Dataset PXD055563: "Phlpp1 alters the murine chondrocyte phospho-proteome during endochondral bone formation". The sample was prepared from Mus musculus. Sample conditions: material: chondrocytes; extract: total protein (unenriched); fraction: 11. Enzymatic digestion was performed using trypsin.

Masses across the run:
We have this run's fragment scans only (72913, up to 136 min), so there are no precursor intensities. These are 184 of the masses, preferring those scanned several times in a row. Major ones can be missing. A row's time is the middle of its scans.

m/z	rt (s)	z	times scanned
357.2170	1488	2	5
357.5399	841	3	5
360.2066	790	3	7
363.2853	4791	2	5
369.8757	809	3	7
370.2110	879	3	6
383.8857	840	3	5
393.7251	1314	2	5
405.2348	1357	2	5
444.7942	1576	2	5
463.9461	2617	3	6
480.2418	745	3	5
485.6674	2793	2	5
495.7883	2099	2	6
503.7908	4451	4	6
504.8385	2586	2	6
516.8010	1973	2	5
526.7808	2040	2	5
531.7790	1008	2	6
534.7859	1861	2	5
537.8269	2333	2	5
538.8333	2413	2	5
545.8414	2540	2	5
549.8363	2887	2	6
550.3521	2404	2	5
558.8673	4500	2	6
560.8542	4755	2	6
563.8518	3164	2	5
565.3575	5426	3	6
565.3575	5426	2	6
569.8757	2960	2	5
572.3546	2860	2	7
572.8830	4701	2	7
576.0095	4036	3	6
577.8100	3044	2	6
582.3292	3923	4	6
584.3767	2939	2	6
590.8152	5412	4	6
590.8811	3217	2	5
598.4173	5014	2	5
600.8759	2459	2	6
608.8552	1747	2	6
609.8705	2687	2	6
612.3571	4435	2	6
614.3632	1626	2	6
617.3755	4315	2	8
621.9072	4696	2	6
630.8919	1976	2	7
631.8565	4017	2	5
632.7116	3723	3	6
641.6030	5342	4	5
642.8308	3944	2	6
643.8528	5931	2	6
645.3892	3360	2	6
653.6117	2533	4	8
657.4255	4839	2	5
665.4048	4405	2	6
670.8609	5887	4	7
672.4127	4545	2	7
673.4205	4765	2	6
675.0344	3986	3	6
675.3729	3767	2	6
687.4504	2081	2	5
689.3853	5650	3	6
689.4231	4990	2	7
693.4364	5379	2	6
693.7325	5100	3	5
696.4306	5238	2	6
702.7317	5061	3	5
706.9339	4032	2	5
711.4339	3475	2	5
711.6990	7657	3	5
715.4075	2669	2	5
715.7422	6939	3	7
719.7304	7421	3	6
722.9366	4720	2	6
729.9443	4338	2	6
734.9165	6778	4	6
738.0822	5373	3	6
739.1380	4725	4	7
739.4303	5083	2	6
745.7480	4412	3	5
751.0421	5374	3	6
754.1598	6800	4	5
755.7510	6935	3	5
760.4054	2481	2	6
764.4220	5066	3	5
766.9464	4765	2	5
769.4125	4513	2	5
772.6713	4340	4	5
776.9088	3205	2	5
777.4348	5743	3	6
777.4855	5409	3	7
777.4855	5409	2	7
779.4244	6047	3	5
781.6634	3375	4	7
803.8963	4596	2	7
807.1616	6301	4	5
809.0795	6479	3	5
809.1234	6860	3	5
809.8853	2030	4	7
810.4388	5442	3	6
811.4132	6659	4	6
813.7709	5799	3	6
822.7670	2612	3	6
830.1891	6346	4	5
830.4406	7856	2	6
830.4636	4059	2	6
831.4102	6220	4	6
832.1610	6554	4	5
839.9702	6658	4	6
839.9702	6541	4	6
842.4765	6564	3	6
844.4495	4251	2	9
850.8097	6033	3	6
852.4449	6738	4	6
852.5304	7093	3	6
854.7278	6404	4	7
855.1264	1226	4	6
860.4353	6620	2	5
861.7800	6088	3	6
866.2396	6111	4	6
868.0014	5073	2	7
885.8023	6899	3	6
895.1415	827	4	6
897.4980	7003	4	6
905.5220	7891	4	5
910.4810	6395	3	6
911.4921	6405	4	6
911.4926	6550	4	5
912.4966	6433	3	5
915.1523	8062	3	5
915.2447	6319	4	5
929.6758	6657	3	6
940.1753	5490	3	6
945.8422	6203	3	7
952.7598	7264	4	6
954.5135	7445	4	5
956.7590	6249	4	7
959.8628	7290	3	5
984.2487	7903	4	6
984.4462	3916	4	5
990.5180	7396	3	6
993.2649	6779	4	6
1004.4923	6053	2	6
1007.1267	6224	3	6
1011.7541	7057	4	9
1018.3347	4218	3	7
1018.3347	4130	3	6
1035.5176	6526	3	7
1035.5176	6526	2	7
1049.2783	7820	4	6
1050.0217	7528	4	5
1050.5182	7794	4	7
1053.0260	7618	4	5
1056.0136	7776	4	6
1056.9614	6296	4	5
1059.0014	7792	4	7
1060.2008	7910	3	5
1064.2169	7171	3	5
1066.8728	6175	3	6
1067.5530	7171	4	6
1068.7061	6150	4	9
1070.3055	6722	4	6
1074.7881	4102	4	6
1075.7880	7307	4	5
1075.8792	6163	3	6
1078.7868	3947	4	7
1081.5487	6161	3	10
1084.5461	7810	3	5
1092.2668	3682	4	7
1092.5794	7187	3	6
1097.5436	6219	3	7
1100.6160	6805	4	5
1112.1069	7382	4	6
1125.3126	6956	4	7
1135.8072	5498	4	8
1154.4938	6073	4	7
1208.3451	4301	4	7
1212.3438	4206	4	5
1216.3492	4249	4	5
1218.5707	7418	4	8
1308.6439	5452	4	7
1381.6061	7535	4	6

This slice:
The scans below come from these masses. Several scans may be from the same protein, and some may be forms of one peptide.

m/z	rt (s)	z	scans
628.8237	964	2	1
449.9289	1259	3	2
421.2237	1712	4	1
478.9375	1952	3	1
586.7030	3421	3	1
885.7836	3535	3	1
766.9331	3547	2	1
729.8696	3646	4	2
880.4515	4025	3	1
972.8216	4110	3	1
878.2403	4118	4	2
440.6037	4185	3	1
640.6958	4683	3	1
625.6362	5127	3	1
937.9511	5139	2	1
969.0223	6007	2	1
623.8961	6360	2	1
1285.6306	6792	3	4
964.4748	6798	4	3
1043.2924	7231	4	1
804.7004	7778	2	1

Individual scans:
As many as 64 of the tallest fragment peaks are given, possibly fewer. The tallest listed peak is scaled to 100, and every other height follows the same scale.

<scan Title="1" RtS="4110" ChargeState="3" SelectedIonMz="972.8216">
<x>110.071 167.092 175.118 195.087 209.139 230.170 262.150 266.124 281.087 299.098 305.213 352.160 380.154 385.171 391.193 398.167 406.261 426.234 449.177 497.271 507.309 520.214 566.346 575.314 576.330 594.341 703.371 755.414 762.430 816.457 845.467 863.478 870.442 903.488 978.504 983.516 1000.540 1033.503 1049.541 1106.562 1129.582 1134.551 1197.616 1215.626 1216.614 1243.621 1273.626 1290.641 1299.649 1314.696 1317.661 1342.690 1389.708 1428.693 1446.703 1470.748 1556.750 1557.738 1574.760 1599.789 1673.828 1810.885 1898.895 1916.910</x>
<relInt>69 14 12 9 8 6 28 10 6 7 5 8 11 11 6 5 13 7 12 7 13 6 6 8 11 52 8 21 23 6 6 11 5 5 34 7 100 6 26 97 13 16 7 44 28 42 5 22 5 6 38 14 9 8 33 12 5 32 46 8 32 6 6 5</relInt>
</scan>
Fragment annotation: 175.12 -> y1 | 262.15 -> y2 | 391.19 -> y3 | 575.31 -> y5 | 703.37 -> y6 | 816.46 -> y7 | 903.49 -> y8 | 1000.54 -> y9 | 1129.58 -> y10 | 1216.61 -> y11 | 1317.66 -> y12 | 1446.70 -> y13 | 1574.76 -> y14 | 1673.83 -> y15 | 1810.89 -> y16 | 406.26 -> b1 | 507.31 -> b2 | 594.34 -> b3 | 762.43 -> b5 | 863.48 -> b6 | 978.50 -> b7 | 1049.54 -> b8 | 1106.56 -> b9 | 1243.62 -> b10 | 1342.69 -> b11 | 1470.75 -> b12 | 1599.79 -> b13 | 1916.91 -> b16 | 983.52 -> y9-NH3 | 1299.65 -> y12-H2O | 1428.69 -> y13-H2O | 1556.75 -> y14-H2O | 1557.74 -> y14-NH3 | 576.33 -> b3-H2O | 845.47 -> b6-H2O | 1898.90 -> b16-H2O | 566.35 -> a3 | 1215.63 -> a10 | 1314.70 -> a11 | 167.09 -> int(GH-CO) | 195.09 -> int(GH) | 266.12 -> int(AGH) | 385.17 -> int(PATD) | 426.23 -> int(PSLQ) | 497.27 -> int(PSLQA) | 110.07 -> imm H | 305.21 -> whole tag
Putative peptide: [TMTpro]-TTSPATDAGHVQETSEPSLQALESR, 99%
Source protein: Aminoacyl tRNA synthase complex-interacting multifunctional protein 2 (Aimp2, Q8R010)

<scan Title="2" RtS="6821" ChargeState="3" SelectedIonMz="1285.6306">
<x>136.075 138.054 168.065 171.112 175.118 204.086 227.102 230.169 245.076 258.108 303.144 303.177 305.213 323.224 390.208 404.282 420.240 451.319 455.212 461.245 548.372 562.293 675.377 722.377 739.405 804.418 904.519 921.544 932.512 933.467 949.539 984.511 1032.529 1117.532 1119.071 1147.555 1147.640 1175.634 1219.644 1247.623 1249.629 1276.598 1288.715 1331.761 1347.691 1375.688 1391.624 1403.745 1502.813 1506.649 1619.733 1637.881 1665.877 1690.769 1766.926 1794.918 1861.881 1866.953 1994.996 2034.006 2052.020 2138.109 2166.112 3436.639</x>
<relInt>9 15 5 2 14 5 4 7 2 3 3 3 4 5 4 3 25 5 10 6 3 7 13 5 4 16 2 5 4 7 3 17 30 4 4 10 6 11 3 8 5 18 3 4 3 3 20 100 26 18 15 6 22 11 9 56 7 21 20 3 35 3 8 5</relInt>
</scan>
Fragment annotation: 175.12 -> y1 | 303.18 -> y2 | 390.21 -> y3 | 461.25 -> y4 | 562.29 -> y5 | 675.38 -> y6 | 804.42 -> y7 | 933.47 -> y8 | 1032.53 -> y9 | 1147.56 -> y10 | 1276.60 -> y11 | 1391.62 -> y12 | 1506.65 -> y13 | 1619.73 -> y14 | 1690.77 -> y15 | 420.24 -> b1 | 739.41 -> b3 | 949.54 -> b5 | 1175.63 -> b7 | 1288.72 -> b8 | 1403.75 -> b9 | 1502.81 -> b10 | 1665.88 -> b11 | 1794.92 -> b12 | 1995.00 -> b14 | 2052.02 -> b15 | 722.38 -> b3-NH3 | 932.51 -> b5-NH3 | 2034.01 -> b15-H2O | 921.54 -> a5 | 1147.64 -> a7 | 1637.88 -> a11 | 1766.93 -> a12 | 171.11 -> int(GL) | 227.10 -> int(PE) | 245.08 -> int(DE) | 258.11 -> int(AEG) | 455.21 -> int(PELD) | 136.08 -> imm Y | 305.21 -> whole tag
Putative peptide: [TMTpro]-DYRPIPELDVYEAEGLALDDEDVEELTASQR, 99%
Source protein: DNA replication licensing factor MCM2 (Mcm2, P97310)

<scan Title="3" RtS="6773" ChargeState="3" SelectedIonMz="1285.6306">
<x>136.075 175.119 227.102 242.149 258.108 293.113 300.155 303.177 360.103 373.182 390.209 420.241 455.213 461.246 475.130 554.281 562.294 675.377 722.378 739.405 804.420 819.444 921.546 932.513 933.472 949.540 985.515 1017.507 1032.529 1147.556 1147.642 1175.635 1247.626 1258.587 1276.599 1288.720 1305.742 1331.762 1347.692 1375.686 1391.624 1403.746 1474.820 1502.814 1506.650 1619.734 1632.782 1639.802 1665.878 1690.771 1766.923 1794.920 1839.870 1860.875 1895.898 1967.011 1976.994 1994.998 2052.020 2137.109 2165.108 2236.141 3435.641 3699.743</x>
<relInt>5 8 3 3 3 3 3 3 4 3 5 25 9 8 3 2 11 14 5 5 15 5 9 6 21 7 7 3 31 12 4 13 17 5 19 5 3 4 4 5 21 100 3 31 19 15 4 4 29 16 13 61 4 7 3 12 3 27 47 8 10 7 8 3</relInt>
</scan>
The same precursor as scan 2. Shared peaks include scan 2's y7, y9, y10, y11, y12, y13, y14 and y15.
Fragment annotation: 175.12 -> y1 | 303.18 -> y2 | 390.21 -> y3 | 461.25 -> y4 | 562.29 -> y5 | 675.38 -> y6 | 804.42 -> y7 | 1032.53 -> y9 | 1147.56 -> y10 | 1276.60 -> y11 | 1391.62 -> y12 | 1506.65 -> y13 | 1619.73 -> y14 | 1690.77 -> y15 | 1860.88 -> y17 | 3435.64 -> y30 | 420.24 -> b1 | 739.41 -> b3 | 949.54 -> b5 | 1175.64 -> b7 | 1288.72 -> b8 | 1403.75 -> b9 | 1502.81 -> b10 | 1665.88 -> b11 | 1794.92 -> b12 | 1995.00 -> b14 | 2052.02 -> b15 | 2165.11 -> b16 | 2236.14 -> b17 | 373.18 -> y3-NH3 | 1258.59 -> y11-H2O | 722.38 -> b3-NH3 | 932.51 -> b5-NH3 | 1976.99 -> b14-H2O | 1017.51 -> b15-H2O++ | 921.55 -> a5 | 1147.64 -> a7 | 1474.82 -> a10 | 1766.92 -> a12 | 1967.01 -> a14 | 2137.11 -> a16 | 227.10 -> int(PE) | 242.15 -> int(GLA) | 258.11 -> int(AEG) | 293.11 -> int(YE) | 300.16 -> int(EGL) | 360.10 -> int(DDE) | 455.21 -> int(PELD) | 475.13 -> int(DDED) | 554.28 -> int(PELDV) | 136.08 -> imm Y
Putative peptide: [TMTpro]-DYRPIPELDVYEAEGLALDDEDVEELTASQR, 99%
Source protein: DNA replication licensing factor MCM2 (Mcm2, P97310)

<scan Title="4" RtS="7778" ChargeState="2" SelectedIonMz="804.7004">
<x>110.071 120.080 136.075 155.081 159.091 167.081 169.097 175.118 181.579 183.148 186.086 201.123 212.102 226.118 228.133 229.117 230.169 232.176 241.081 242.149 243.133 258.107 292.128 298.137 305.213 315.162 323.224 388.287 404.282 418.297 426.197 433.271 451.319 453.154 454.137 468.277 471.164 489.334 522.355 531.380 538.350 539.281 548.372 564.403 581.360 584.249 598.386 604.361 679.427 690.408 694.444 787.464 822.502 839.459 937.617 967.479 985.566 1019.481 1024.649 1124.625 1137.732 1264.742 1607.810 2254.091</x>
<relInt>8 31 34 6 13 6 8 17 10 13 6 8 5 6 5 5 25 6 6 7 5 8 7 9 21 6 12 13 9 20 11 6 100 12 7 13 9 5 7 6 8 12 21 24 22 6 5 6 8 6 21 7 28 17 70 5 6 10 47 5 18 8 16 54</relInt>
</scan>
Fragment annotation: -
Putative peptide: unassigned

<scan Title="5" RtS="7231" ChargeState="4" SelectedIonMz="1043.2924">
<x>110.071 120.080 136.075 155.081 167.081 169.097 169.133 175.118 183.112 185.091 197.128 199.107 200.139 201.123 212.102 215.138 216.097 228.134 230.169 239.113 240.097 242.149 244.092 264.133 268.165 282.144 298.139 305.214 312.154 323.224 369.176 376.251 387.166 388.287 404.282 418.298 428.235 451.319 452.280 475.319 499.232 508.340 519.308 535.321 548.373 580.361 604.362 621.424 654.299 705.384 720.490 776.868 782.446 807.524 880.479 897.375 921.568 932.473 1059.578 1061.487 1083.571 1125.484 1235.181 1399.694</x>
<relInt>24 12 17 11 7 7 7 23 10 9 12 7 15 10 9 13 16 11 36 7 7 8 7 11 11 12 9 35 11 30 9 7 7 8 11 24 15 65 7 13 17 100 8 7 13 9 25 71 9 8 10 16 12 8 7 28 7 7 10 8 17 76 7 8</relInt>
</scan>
Fragment annotation: 451.32 -> y1 | 508.34 -> y2 | 621.42 -> y3 | 720.49 -> y4 | 807.52 -> y5 | 921.57 -> y6 | 499.23 -> b4 | 897.38 -> b8 | 1125.48 -> b10 | 776.87 -> b14++ | 452.28 -> y6-H2O++ | 197.13 -> b2-CH4SO | 1061.49 -> b10-CH4SO | 654.30 -> b12-H2O++ | 183.11 -> int(VT-H2O) | 199.11 -> int(TP) | 200.14 -> int(NI-CO) | 201.12 -> int(VT) | 215.14 -> int(TL) | 216.10 -> int(TN) | 228.13 -> int(NI) | 239.11 -> int(HT) | 242.15 -> int(LQ) | 110.07 -> imm H | 305.21 -> whole tag
Putative peptide: M[Oxidation]IHTPDADLDVTNILQADEPTTLATNTLDLNSVLGK[TMTpro], 70%; or MIH[Oxidation]TPDADLDVTNILQADEPTTLATNTLDLNSVLGK[TMTpro], 20%
Source protein: Aminoacyl tRNA synthase complex-interacting multifunctional protein 2 (Aimp2, Q8R010)

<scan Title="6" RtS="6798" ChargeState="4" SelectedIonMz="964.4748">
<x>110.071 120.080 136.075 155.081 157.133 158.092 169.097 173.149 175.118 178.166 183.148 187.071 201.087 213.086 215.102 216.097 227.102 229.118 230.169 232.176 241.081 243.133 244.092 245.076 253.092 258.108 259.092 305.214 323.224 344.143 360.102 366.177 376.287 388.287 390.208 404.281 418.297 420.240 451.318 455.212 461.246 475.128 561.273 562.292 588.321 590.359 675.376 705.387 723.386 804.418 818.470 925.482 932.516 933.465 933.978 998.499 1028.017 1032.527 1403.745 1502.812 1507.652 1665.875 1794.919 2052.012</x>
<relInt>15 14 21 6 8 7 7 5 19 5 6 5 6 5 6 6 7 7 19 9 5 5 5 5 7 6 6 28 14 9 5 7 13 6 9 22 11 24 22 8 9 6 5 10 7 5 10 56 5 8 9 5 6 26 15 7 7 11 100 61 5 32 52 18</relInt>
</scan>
Same neutral mass as scan 2, at another charge and at about the same time. Shared peaks include that scan's y1, y3, y4, y5, y6, y7, y8 and y9.
Fragment annotation: 175.12 -> y1 | 390.21 -> y3 | 461.25 -> y4 | 562.29 -> y5 | 675.38 -> y6 | 804.42 -> y7 | 933.47 -> y8 | 1032.53 -> y9 | 420.24 -> b1 | 588.32 -> b7++ | 1403.75 -> b9 | 1502.81 -> b10 | 1665.88 -> b11 | 1794.92 -> b12 | 2052.01 -> b15 | 158.09 -> y1-NH3 | 932.52 -> b5-NH3 | 187.07 -> int(EG) | 201.09 -> int(EA) | 215.10 -> int(DV) | 216.10 -> int(SQ) | 227.10 -> int(PE) | 229.12 -> int(LD) | 241.08 -> int(EE-H2O) | 243.13 -> int(EL) | 245.08 -> int(DE) | 258.11 -> int(AEG) | 259.09 -> int(EE) | 344.14 -> int(LDD) | 360.10 -> int(DDE) | 455.21 -> int(PELD) | 475.13 -> int(DDED) | 136.08 -> imm Y | 305.21 -> whole tag
Putative peptide: [TMTpro]-DYRPIPELDVYEAEGLALDDEDVEELTASQR, 99%
Source protein: DNA replication licensing factor MCM2 (Mcm2, P97310)

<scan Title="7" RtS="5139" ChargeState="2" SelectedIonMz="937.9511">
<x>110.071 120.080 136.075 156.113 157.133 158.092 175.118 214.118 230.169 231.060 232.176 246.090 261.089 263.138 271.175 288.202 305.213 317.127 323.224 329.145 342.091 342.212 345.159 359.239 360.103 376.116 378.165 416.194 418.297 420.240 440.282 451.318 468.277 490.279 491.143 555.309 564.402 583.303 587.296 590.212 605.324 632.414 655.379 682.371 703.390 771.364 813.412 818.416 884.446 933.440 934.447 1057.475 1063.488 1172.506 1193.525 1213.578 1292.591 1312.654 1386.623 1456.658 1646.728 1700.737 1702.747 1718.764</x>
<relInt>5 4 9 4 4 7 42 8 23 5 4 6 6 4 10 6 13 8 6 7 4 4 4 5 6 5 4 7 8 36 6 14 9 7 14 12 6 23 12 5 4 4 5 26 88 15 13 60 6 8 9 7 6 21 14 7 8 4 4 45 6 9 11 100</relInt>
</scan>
Fragment annotation: 175.12 -> y1 | 288.20 -> y2 | 359.24 -> y3 | 490.28 -> y4 | 703.39 -> y6 | 818.42 -> y7 | 933.44 -> y8 | 1193.53 -> y10 | 1292.59 -> y11 | 420.24 -> b1 | 583.30 -> b2 | 682.37 -> b3 | 813.41 -> b4 | 1057.48 -> b6 | 1172.51 -> b7 | 158.09 -> y1-NH3 | 271.18 -> y2-NH3 | 342.21 -> y3-NH3 | 587.30 -> y5-NH3 | 555.31 -> a2 | 214.12 -> int(VN) | 231.06 -> int(DD) | 246.09 -> int(NM) | 261.09 -> int(ME) | 263.14 -> int(YV) | 317.13 -> int(NMA) | 329.15 -> int(DVN) | 342.09 -> int(EDD-H2O) | 345.16 -> int(VNM) | 360.10 -> int(EDD) | 376.12 -> int(MED) | 416.19 -> int(VNMA) | 491.14 -> int(MEDD) | 136.08 -> imm Y | 305.21 -> whole tag | 934.45 -> y8 13C
Putative peptide: [TMTpro]-DYVMEDDVNMAIR, 99%
Source protein: DNA replication licensing factor MCM2 (Mcm2, P97310)
Likely interfering peptide: [TMTpro]-YMGDLSGGQVLK[TMTpro] (2+), giving 451.32 -> y1 | 564.40 -> y2 | 771.36 -> b4 | 884.45 -> b5 | 1213.58 -> b9 | 1312.65 -> b10

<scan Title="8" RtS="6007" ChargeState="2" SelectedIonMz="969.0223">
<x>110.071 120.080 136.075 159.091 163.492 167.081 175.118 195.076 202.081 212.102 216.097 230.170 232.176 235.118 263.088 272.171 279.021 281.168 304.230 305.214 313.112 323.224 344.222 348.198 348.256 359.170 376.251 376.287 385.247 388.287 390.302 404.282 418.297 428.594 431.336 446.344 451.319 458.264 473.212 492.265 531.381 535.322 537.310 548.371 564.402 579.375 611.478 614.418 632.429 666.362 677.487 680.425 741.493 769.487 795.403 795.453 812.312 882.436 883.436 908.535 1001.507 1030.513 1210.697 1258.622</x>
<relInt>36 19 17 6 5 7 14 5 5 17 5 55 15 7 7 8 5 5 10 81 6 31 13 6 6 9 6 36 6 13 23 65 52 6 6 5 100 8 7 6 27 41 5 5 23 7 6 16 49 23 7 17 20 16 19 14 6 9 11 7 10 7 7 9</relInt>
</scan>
Fragment annotation: 451.32 -> y1 | 579.38 -> y2 | 680.43 -> y3 | 795.45 -> y4 | 908.54 -> y5 | 404.28 -> b1 | 535.32 -> b2 | 666.36 -> b3 | 795.40 -> b4 | 882.44 -> b5 | 376.29 -> a1 | 120.08 -> imm F | 305.21 -> whole tag
Putative peptide: [TMTpro]-VMMESFIDTQK[TMTpro], 99%
Source protein: DNA replication licensing factor MCM2 (Mcm2, P97310)

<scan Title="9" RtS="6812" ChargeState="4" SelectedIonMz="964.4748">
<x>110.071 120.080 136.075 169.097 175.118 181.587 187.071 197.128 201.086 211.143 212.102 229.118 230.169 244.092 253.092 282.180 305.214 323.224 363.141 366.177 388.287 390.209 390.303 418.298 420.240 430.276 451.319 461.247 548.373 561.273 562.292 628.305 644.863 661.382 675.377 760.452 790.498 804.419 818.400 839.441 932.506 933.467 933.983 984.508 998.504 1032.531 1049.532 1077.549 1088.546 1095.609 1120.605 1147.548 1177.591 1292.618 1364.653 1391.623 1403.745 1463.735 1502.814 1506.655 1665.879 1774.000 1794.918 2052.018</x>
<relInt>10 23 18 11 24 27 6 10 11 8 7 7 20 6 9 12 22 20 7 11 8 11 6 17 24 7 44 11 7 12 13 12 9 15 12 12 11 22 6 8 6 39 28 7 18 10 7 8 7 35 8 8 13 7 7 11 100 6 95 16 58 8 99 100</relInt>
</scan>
Same precursor as scan 6 and at about the same time. Recurring here: that scan's y1, y3, y4, y5, y6, y7, y8 and y9.
Fragment annotation: 175.12 -> y1 | 390.21 -> y3 | 461.25 -> y4 | 562.29 -> y5 | 675.38 -> y6 | 804.42 -> y7 | 933.47 -> y8 | 1032.53 -> y9 | 1147.55 -> y10 | 1391.62 -> y12 | 1506.66 -> y13 | 420.24 -> b1 | 644.86 -> b8++ | 1403.75 -> b9 | 1502.81 -> b10 | 1665.88 -> b11 | 1794.92 -> b12 | 2052.02 -> b15 | 932.51 -> b5-NH3 | 187.07 -> int(EG) | 201.09 -> int(EA) | 211.14 -> int(PI) | 229.12 -> int(LD) | 136.08 -> imm Y | 305.21 -> whole tag
Putative peptide: [TMTpro]-DYRPIPELDVYEAEGLALDDEDVEELTASQR, 99%
Source protein: DNA replication licensing factor MCM2 (Mcm2, P97310)

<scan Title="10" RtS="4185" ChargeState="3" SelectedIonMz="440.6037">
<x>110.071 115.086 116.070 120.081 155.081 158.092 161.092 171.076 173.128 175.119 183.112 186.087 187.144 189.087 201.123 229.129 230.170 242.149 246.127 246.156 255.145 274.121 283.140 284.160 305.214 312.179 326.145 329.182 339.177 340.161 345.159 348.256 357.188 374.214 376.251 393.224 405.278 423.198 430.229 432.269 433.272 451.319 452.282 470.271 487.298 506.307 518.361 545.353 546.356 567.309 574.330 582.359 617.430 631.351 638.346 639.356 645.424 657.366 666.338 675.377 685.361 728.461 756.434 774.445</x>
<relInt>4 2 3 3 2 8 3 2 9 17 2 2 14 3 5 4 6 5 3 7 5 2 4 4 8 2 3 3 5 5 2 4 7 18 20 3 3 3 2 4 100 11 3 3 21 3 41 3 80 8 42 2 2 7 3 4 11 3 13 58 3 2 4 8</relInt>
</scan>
Fragment annotation: 175.12 -> y1 | 246.16 -> y2 | 374.21 -> y3 | 487.30 -> y4 | 574.33 -> y5 | 675.38 -> y6 | 774.45 -> y7 | 376.25 -> b1 | 433.27 -> b2 | 546.36 -> b3 | 645.42 -> b4 | 158.09 -> y1-NH3 | 229.13 -> y2-NH3 | 357.19 -> y3-NH3 | 470.27 -> y4-NH3 | 657.37 -> y6-H2O | 756.43 -> y7-H2O | 728.46 -> b5-H2O | 348.26 -> a1 | 405.28 -> a2 | 518.36 -> a3 | 617.43 -> a4 | 161.09 -> int(TS-CO) | 171.08 -> int(TS-H2O) | 173.13 -> int(VT-CO) | 183.11 -> int(VT-H2O) | 189.09 -> int(TS) | 201.12 -> int(VT) | 242.15 -> int(LQ) | 329.18 -> int(SLQ) | 430.23 -> int(TSLQ) | 305.21 -> whole tag
Putative peptide: [TMTpro]-AGIVTSLQAR, 99%
Source protein: DNA replication licensing factor MCM2 (Mcm2, P97310)

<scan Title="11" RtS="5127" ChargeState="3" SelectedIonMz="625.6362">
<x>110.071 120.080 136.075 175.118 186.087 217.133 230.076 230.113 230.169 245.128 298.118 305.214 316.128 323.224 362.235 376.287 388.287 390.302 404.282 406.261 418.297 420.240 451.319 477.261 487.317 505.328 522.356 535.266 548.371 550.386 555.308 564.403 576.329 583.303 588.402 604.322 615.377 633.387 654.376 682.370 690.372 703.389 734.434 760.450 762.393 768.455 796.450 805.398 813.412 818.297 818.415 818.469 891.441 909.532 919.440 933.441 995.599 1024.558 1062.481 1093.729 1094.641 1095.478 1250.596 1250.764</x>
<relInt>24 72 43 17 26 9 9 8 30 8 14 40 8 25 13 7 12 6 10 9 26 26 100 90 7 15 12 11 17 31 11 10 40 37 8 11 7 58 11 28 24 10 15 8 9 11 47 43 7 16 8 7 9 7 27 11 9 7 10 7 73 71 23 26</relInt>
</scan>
The same neutral mass as scan 7, in a different charge state and at about the same time. Recurring here: that scan's b1, b2, b3, b4, y1, y6, y7 and y8.
Fragment annotation: 175.12 -> y1 | 604.32 -> y5 | 703.39 -> y6 | 818.42 -> y7 | 933.44 -> y8 | 1062.48 -> y9 | 420.24 -> b1 | 583.30 -> b2 | 682.37 -> b3 | 813.41 -> b4 | 555.31 -> a2 | 654.38 -> a3 | 136.08 -> imm Y | 305.21 -> whole tag
Putative peptide: [TMTpro]-DYVMEDDVNMAIR, 99%
Source protein: DNA replication licensing factor MCM2 (Mcm2, P97310)

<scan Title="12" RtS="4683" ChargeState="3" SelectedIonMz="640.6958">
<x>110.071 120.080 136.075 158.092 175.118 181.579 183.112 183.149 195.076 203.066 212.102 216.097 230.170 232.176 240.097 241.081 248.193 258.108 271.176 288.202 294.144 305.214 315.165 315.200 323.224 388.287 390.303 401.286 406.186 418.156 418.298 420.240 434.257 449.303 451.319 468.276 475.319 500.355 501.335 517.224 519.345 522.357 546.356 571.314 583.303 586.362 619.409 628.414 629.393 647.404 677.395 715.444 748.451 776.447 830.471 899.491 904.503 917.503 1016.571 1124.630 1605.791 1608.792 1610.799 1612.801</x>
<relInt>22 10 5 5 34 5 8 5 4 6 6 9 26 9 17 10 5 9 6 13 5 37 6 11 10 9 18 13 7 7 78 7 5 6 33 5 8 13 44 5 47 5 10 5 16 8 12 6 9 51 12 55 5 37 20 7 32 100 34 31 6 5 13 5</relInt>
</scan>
Fragment annotation: 175.12 -> y1 | 288.20 -> y2 | 401.29 -> y3 | 500.36 -> y4 | 628.41 -> y5 | 715.44 -> y6 | 830.47 -> y7 | 917.50 -> y8 | 1016.57 -> y9 | 418.30 -> b1 | 519.35 -> b2 | 647.40 -> b3 | 776.45 -> b4 | 904.50 -> b5 | 158.09 -> y1-NH3 | 271.18 -> y2-NH3 | 899.49 -> y8-H2O | 501.34 -> b2-H2O | 629.39 -> b3-H2O | 390.30 -> a1 | 619.41 -> a3 | 748.45 -> a4 | 203.07 -> int(SD) | 216.10 -> int(SQ) | 240.10 -> int(QE-H2O) | 258.11 -> int(QE) | 315.17 -> int(QVS) | 418.16 -> int(SDSQ) | 305.21 -> whole tag
Putative peptide: [TMTpro]-LTQEQVSDSQVLIR, 99%
Source protein: ER membrane protein complex subunit 3 (Emc3, Q99KI3)

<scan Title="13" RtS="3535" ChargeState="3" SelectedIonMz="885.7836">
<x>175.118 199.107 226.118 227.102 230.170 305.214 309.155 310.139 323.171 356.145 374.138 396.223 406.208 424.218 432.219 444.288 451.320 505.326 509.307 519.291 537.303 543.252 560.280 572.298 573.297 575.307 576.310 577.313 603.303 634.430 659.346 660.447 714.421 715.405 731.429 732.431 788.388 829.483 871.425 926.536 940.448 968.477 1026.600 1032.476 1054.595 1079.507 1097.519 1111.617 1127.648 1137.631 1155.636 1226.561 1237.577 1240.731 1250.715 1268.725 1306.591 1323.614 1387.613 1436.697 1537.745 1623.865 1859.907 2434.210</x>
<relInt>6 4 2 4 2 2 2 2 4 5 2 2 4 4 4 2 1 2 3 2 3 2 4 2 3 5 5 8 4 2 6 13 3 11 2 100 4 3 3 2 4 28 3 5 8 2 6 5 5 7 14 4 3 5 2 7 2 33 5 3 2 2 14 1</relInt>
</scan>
Fragment annotation: 175.12 -> y1 | 432.22 -> y4 | 560.28 -> y5 | 659.35 -> y6 | 788.39 -> y7 | 1032.48 -> y9 | 1387.61 -> y12 | 732.43 -> b4 | 829.48 -> b5 | 926.54 -> b6 | 1054.60 -> b7 | 1155.64 -> b8 | 1268.73 -> b9 | 1623.87 -> b12 | 543.25 -> y5-NH3 | 871.43 -> y8-CH4SO | 968.48 -> y9-CH4SO | 1097.52 -> y10-CH4SO | 1226.56 -> y11-CH4SO | 1323.61 -> y12-CH4SO | 1436.70 -> y13-CH4SO | 1537.75 -> y14-CH4SO | 1859.91 -> y17-CH4SO | 714.42 -> b4-H2O | 715.41 -> b4-NH3 | 519.29 -> b7-NH3++ | 1137.63 -> b8-H2O | 1250.72 -> b9-H2O | 1026.60 -> a7 | 1127.65 -> a8 | 1240.73 -> a9 | 199.11 -> int(PE-CO) | 226.12 -> int(PQ) | 227.10 -> int(PE) | 310.14 -> int(DPP) | 323.17 -> int(PPQ) | 356.15 -> int(PEE) | 374.14 -> int(EPM[Oxidation]) | 424.22 -> int(PPQT) | 537.30 -> int(PPQTL) | 305.21 -> whole tag
Putative peptide: [TMTpro]-RVGDPPQTLPEEPM[Oxidation]EVQGAER, 99%
Source protein: Large proline-rich protein BAG6 (Bag6, Q9Z1R2)

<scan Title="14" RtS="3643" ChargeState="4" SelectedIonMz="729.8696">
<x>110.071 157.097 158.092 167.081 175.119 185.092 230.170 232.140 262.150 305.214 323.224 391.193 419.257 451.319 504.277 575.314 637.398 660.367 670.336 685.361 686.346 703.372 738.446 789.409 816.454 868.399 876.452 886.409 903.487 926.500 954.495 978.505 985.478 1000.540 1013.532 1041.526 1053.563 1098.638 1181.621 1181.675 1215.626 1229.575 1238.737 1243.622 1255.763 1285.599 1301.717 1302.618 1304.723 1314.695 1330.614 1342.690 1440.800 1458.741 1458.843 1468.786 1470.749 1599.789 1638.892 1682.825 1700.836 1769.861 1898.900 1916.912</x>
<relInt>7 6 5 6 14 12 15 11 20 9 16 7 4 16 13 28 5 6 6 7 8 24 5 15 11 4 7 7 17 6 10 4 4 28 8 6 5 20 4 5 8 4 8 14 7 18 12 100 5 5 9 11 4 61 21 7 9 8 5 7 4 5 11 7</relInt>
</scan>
Same neutral mass as scan 1, at another charge, but 8 min earlier. Recurring here: scan 1's y1, y2, y3, y5, y6, y7, y8 and y9.
Fragment annotation: 175.12 -> y1 | 262.15 -> y2 | 391.19 -> y3 | 504.28 -> y4 | 575.31 -> y5 | 703.37 -> y6 | 816.45 -> y7 | 903.49 -> y8 | 1000.54 -> y9 | 978.51 -> b7 | 1243.62 -> b10 | 1342.69 -> b11 | 1470.75 -> b12 | 1599.79 -> b13 | 1700.84 -> b14 | 1916.91 -> b16 | 158.09 -> y1-NH3 | 685.36 -> y6-H2O | 686.35 -> y6-NH3 | 1682.83 -> b14-H2O | 1769.86 -> b15-H2O | 1898.90 -> b16-H2O | 1215.63 -> a10 | 1314.70 -> a11 | 110.07 -> imm H | 305.21 -> whole tag
Putative peptide: [TMTpro]-TTSPATDAGHVQETSEPSLQALESR, 99%
Source protein: Aminoacyl tRNA synthase complex-interacting multifunctional protein 2 (Aimp2, Q8R010)

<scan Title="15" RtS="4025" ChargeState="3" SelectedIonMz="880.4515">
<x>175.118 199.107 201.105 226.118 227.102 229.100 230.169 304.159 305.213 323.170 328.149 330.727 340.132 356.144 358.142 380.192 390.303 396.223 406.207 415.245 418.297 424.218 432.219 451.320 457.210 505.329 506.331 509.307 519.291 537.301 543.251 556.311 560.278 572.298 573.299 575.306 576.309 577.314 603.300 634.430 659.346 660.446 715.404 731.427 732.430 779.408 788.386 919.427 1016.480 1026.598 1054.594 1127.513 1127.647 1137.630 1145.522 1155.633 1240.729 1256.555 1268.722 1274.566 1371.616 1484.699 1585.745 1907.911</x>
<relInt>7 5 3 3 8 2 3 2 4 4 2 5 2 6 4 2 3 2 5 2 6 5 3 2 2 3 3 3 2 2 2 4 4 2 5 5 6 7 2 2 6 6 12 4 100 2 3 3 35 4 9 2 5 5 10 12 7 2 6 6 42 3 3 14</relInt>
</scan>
Against scan 13, this peptide measures about 16.00 Da lighter. The peaks in common include that scan's b7, b8, b9, y1, y4, y5, y6 and y7. Shifted by that mass: scan 13's y9 to 1016.48, y12 to 1371.62.
Fragment annotation: 175.12 -> y1 | 304.16 -> y2 | 432.22 -> y4 | 560.28 -> y5 | 659.35 -> y6 | 788.39 -> y7 | 919.43 -> y8 | 1016.48 -> y9 | 1145.52 -> y10 | 1274.57 -> y11 | 1371.62 -> y12 | 1484.70 -> y13 | 1585.75 -> y14 | 1907.91 -> y17 | 732.43 -> b4 | 415.25 -> b5++ | 1054.59 -> b7 | 1155.63 -> b8 | 1268.72 -> b9 | 543.25 -> y5-NH3 | 1127.51 -> y10-H2O | 1256.56 -> y11-H2O | 715.40 -> b4-NH3 | 519.29 -> b7-NH3++ | 1137.63 -> b8-H2O | 1026.60 -> a7 | 1127.65 -> a8 | 1240.73 -> a9 | 199.11 -> int(PE-CO) | 201.11 -> int(PM-CO) | 226.12 -> int(PQ) | 227.10 -> int(PE) | 229.10 -> int(PM) | 323.17 -> int(PPQ) | 340.13 -> int(EPM-H2O) | 356.14 -> int(PEE) | 358.14 -> int(EPM) | 424.22 -> int(PPQT) | 457.21 -> int(PMEV) | 537.30 -> int(PPQTL) | 305.21 -> whole tag
Putative peptide: [TMTpro]-RVGDPPQTLPEEPMEVQGAER, 99%
Source protein: Large proline-rich protein BAG6 (Bag6, Q9Z1R2)

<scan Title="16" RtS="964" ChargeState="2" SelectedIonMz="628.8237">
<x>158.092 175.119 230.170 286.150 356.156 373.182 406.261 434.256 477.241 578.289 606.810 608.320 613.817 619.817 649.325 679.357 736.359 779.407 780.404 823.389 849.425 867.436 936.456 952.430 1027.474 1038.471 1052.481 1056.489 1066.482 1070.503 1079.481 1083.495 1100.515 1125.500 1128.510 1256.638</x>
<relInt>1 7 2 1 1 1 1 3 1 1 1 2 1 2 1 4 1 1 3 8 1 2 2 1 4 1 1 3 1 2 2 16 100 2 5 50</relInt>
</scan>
Fragment annotation: 175.12 -> y1 | 477.24 -> y4 | 578.29 -> y5 | 649.33 -> y6 | 736.36 -> y7 | 823.39 -> y8 | 434.26 -> b1 | 608.32 -> b3 | 679.36 -> b4 | 780.40 -> b5 | 867.44 -> b6 | 158.09 -> y1-NH3 | 286.15 -> y2-NH3 | 373.18 -> y3-NH3 | 849.43 -> b6-H2O | 936.46 -> b7-H2O | 406.26 -> a1 | 619.82 -> p-H2O++ | 1256.64 -> p
Putative peptide: [TMTpro]-ESSATSSQR, 99%
Source protein: Protein PRRC2B (Prrc2b, Q7TPM1)

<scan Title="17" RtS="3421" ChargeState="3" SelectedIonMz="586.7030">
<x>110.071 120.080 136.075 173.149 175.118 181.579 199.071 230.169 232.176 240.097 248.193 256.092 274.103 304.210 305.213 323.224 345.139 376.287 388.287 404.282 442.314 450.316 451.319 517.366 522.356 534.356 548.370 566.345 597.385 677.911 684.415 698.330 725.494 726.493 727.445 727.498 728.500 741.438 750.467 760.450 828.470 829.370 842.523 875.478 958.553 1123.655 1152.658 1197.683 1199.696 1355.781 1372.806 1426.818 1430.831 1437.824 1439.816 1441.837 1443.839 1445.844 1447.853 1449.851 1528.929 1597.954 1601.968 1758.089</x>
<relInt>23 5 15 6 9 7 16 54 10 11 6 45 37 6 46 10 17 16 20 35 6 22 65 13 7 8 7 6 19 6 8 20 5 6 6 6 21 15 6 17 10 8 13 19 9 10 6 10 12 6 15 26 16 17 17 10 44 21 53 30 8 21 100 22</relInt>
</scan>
Fragment annotation: 451.32 -> y1 | 442.31 -> y2++ | 677.91 -> y6++ | 404.28 -> b1 | 517.37 -> b2 | 760.45 -> b4 | 875.48 -> b5 | 376.29 -> a1 | 1758.09 -> p | 305.21 -> whole tag
Putative peptide: [TMTpro]-VLQDDK[TMTpro]K[TMTpro], 99%
Source protein: Large proline-rich protein BAG6 (Bag6, Q9Z1R2)

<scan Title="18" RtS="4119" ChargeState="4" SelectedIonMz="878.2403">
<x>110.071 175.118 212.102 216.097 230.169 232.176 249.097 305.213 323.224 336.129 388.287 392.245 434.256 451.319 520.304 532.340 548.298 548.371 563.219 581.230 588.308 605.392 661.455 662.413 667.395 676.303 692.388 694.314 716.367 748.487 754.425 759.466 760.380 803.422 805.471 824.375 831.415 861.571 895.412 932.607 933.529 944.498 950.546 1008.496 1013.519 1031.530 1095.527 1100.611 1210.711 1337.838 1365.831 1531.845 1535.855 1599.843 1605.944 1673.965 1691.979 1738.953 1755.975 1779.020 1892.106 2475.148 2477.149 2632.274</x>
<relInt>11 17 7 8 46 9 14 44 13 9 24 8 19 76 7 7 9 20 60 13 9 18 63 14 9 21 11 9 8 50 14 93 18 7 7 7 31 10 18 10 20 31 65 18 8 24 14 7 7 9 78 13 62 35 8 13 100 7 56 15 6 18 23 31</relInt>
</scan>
Fragment annotation: 451.32 -> y1 | 548.37 -> y2 | 605.39 -> y3 | 662.41 -> y4 | 759.47 -> y5 | 392.25 -> b1 | 692.39 -> b4 | 805.47 -> b5 | 933.53 -> b6 | 1365.83 -> b7 | 1691.98 -> b10 | 1779.02 -> b11 | 1892.11 -> b12 | 1673.97 -> b10-H2O | 1337.84 -> a7 | 212.10 -> int(PGG) | 305.21 -> whole tag
Putative peptide: [TMTpro]-SVSNLQK[TMTpro]PTQSISQENTNSVPGGPK[TMTpro], 99%
Source protein: Protein PRRC2B (Prrc2b, Q7TPM1)

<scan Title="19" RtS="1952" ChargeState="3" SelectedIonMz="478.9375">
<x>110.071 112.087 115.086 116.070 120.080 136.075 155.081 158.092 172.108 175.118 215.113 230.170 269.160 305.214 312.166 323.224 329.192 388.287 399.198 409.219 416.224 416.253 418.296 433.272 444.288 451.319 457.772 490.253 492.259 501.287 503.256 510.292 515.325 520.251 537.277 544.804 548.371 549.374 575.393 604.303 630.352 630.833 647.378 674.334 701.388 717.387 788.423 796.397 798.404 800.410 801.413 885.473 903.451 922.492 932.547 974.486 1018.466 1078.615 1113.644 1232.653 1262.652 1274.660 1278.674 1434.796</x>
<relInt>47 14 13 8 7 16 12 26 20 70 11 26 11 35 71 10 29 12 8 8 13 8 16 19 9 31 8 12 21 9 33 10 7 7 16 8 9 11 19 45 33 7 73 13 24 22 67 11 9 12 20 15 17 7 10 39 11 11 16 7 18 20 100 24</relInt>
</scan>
Fragment annotation: 175.12 -> y1 | 329.19 -> y3 | 416.22 -> y4 | 503.26 -> y5 | 604.30 -> y6 | 717.39 -> y7 | 788.42 -> y8 | 903.45 -> y9 | 974.49 -> y10 | 647.38 -> b3 | 416.25 -> b5++ | 932.55 -> b6 | 510.29 -> b7++ | 158.09 -> y1-NH3 | 215.11 -> y2-NH3 | 312.17 -> y3-NH3 | 399.20 -> y4-NH3 | 515.33 -> b2-NH3 | 630.35 -> b3-NH3 | 701.39 -> b4-NH3 | 457.77 -> b6-H2O++ | 501.29 -> b7-H2O++ | 544.80 -> b8-H2O++ | 1434.80 -> p | 155.08 -> int(PG) | 112.09 -> imm R-NH3 | 305.21 -> whole tag
Putative peptide: [TMTpro]-RADALTSSPGR, 99%
Source protein: DNA replication licensing factor MCM2 (Mcm2, P97310)
Likely interfering peptide: [TMTpro]-LSQEHQAYR (3+), giving 409.22 -> y3 | 537.28 -> y4 | 674.33 -> y5 | 1018.47 -> y8

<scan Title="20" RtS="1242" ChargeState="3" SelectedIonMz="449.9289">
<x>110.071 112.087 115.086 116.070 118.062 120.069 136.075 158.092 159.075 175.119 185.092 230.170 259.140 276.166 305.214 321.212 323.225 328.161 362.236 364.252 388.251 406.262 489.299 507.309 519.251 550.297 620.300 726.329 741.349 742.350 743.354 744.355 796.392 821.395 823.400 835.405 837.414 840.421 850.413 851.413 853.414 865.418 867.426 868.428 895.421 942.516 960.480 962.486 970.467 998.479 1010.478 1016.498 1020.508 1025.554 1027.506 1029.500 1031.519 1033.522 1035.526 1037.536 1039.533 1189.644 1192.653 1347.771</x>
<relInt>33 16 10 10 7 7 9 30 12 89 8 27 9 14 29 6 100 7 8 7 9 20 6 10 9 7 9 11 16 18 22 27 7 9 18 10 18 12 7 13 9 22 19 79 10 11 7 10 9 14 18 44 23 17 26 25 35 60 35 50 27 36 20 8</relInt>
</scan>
Fragment annotation: -
Putative peptide: unknown

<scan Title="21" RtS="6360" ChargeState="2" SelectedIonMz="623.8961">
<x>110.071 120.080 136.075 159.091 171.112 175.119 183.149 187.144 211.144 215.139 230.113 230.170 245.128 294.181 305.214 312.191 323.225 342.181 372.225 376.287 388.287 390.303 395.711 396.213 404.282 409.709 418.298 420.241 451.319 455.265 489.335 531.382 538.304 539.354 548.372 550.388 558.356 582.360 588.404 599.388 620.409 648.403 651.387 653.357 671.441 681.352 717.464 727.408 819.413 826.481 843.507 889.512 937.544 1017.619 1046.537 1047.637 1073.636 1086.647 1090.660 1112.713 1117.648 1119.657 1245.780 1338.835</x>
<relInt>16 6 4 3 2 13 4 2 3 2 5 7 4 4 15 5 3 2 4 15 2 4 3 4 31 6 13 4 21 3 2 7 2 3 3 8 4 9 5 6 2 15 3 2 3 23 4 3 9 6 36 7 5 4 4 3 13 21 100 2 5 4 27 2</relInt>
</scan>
Fragment annotation: 175.12 -> y1 | 599.39 -> y5 | 843.51 -> y7 | 404.28 -> b1 | 648.40 -> b3 | 372.23 -> y3-NH3 | 582.36 -> y5-NH3 | 826.48 -> y7-NH3 | 376.29 -> a1 | 620.41 -> a3 | 294.18 -> int(PLT-H2O) | 312.19 -> int(PLT) | 342.18 -> int(PFP) | 455.27 -> int(PFPL) | 120.08 -> imm F | 305.21 -> whole tag
Putative peptide: [TMTpro]-VPFPLTLR, 75%
Source protein: ER membrane protein complex subunit 3 (Emc3, Q99KI3), if the peptide is right

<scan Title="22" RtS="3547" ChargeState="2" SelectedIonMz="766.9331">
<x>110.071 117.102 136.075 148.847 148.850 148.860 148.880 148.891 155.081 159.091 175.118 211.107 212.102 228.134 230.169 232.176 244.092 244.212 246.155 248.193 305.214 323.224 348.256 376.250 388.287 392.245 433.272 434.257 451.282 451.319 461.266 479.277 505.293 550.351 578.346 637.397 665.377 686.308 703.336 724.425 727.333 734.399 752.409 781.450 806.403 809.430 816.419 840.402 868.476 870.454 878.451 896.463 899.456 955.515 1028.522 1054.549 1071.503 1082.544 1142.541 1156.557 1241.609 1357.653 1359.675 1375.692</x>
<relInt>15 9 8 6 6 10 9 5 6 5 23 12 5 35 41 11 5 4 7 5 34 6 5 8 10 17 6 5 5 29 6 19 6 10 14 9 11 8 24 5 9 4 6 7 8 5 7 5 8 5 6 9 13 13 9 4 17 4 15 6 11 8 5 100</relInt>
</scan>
Fragment annotation: 451.32 -> y1 | 637.40 -> y2 | 724.43 -> y3 | 781.45 -> y4 | 868.48 -> y5 | 955.52 -> y6 | 392.25 -> b1 | 479.28 -> b2 | 578.35 -> b3 | 665.38 -> b4 | 752.41 -> b5 | 809.43 -> b6 | 896.46 -> b7 | 1082.54 -> b8 | 461.27 -> b2-H2O | 734.40 -> b5-H2O | 878.45 -> b7-H2O | 451.28 -> a2 | 550.35 -> a3 | 1054.55 -> a8 | 159.09 -> imm W | 305.21 -> whole tag
Putative peptide: [TMTpro]-SSVSSGSWK[TMTpro], 99%
Source protein: Chromosome alignment-maintaining phosphoprotein 1 (Champ1, Q8K327)

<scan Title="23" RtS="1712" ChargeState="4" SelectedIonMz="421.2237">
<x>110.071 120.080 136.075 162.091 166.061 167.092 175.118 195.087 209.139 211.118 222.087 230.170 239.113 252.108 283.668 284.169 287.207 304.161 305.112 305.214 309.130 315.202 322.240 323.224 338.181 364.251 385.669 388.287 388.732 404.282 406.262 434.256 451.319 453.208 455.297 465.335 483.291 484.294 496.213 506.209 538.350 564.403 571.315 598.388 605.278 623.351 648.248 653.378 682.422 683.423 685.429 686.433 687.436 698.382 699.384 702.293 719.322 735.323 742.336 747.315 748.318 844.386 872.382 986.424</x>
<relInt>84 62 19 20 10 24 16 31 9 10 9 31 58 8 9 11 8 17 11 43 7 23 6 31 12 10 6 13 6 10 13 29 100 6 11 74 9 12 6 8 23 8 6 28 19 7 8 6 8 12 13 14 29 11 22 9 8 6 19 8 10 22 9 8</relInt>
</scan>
Fragment annotation: 451.32 -> y1 | 598.39 -> y2 | 239.11 -> b2 | 338.18 -> b3 | 453.21 -> b4 | 211.12 -> a2 | 309.13 -> int(GHN) | 110.07 -> imm H | 120.08 -> imm F | 305.21 -> whole tag
Putative peptide: THVDSHGHNVFK[TMTpro], 80%
Source protein: DNA replication licensing factor MCM2 (Mcm2, P97310), if the peptide is right

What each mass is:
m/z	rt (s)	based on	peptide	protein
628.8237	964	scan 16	[TMTpro]-ESSATSSQR	Prrc2b
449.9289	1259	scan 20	unknown	-
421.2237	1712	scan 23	THVDSHGHNVFK[TMTpro] (uncertain)	Mcm2, if the peptide is right
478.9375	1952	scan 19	[TMTpro]-RADALTSSPGR	Mcm2
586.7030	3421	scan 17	[TMTpro]-VLQDDK[TMTpro]K[TMTpro]	Bag6
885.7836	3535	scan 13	[TMTpro]-RVGDPPQTLPEEPM[Oxidation]EVQGAER	Bag6
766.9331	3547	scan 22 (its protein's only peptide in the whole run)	[TMTpro]-SSVSSGSWK[TMTpro]	Champ1 (rests on one peptide)
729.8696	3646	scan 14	[TMTpro]-TTSPATDAGHVQETSEPSLQALESR	Aimp2
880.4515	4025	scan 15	[TMTpro]-RVGDPPQTLPEEPMEVQGAER	Bag6
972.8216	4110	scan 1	[TMTpro]-TTSPATDAGHVQETSEPSLQALESR	Aimp2
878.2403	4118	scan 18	[TMTpro]-SVSNLQK[TMTpro]PTQSISQENTNSVPGGPK[TMTpro]	Prrc2b
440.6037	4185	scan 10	[TMTpro]-AGIVTSLQAR	Mcm2
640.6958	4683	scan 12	[TMTpro]-LTQEQVSDSQVLIR	Emc3
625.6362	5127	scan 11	[TMTpro]-DYVMEDDVNMAIR	Mcm2
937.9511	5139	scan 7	[TMTpro]-DYVMEDDVNMAIR	Mcm2
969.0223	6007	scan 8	[TMTpro]-VMMESFIDTQK[TMTpro]	Mcm2
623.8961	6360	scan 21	[TMTpro]-VPFPLTLR (uncertain)	Emc3, if the peptide is right
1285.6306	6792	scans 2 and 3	[TMTpro]-DYRPIPELDVYEAEGLALDDEDVEELTASQR	Mcm2
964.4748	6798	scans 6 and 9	[TMTpro]-DYRPIPELDVYEAEGLALDDEDVEELTASQR	Mcm2
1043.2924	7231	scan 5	M[Oxidation]IHTPDADLDVTNILQADEPTTLATNTLDLNSVLGK[TMTpro] (site uncertain)	Aimp2
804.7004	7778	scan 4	unknown	-

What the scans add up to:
- Scans 1, 5 and 14: 2 peptides of Aminoacyl tRNA synthase complex-interacting multifunctional protein 2 (Aimp2, Q8R010). These scans cover residues 34-58 and 79-114 of its 320 residues.
- Scans 2, 3, 6, 7, 8, 9, 10, 11 and 19: 5 peptides of DNA replication licensing factor MCM2 (Mcm2, P97310). These scans cover residues 34-44, 80-110, 614-623 and 784-807 of its 904 residues. Scan 23 may belong here too.
- Scans 13, 15 and 17: 2 peptides of Large proline-rich protein BAG6 (Bag6, Q9Z1R2). These scans cover residues 65-71 and 964-984 of its 1154 residues.
- Scans 16 and 18: 2 peptides of Protein PRRC2B (Prrc2b, Q7TPM1). These scans cover residues 118-142 and 997-1005 of its 1486 residues.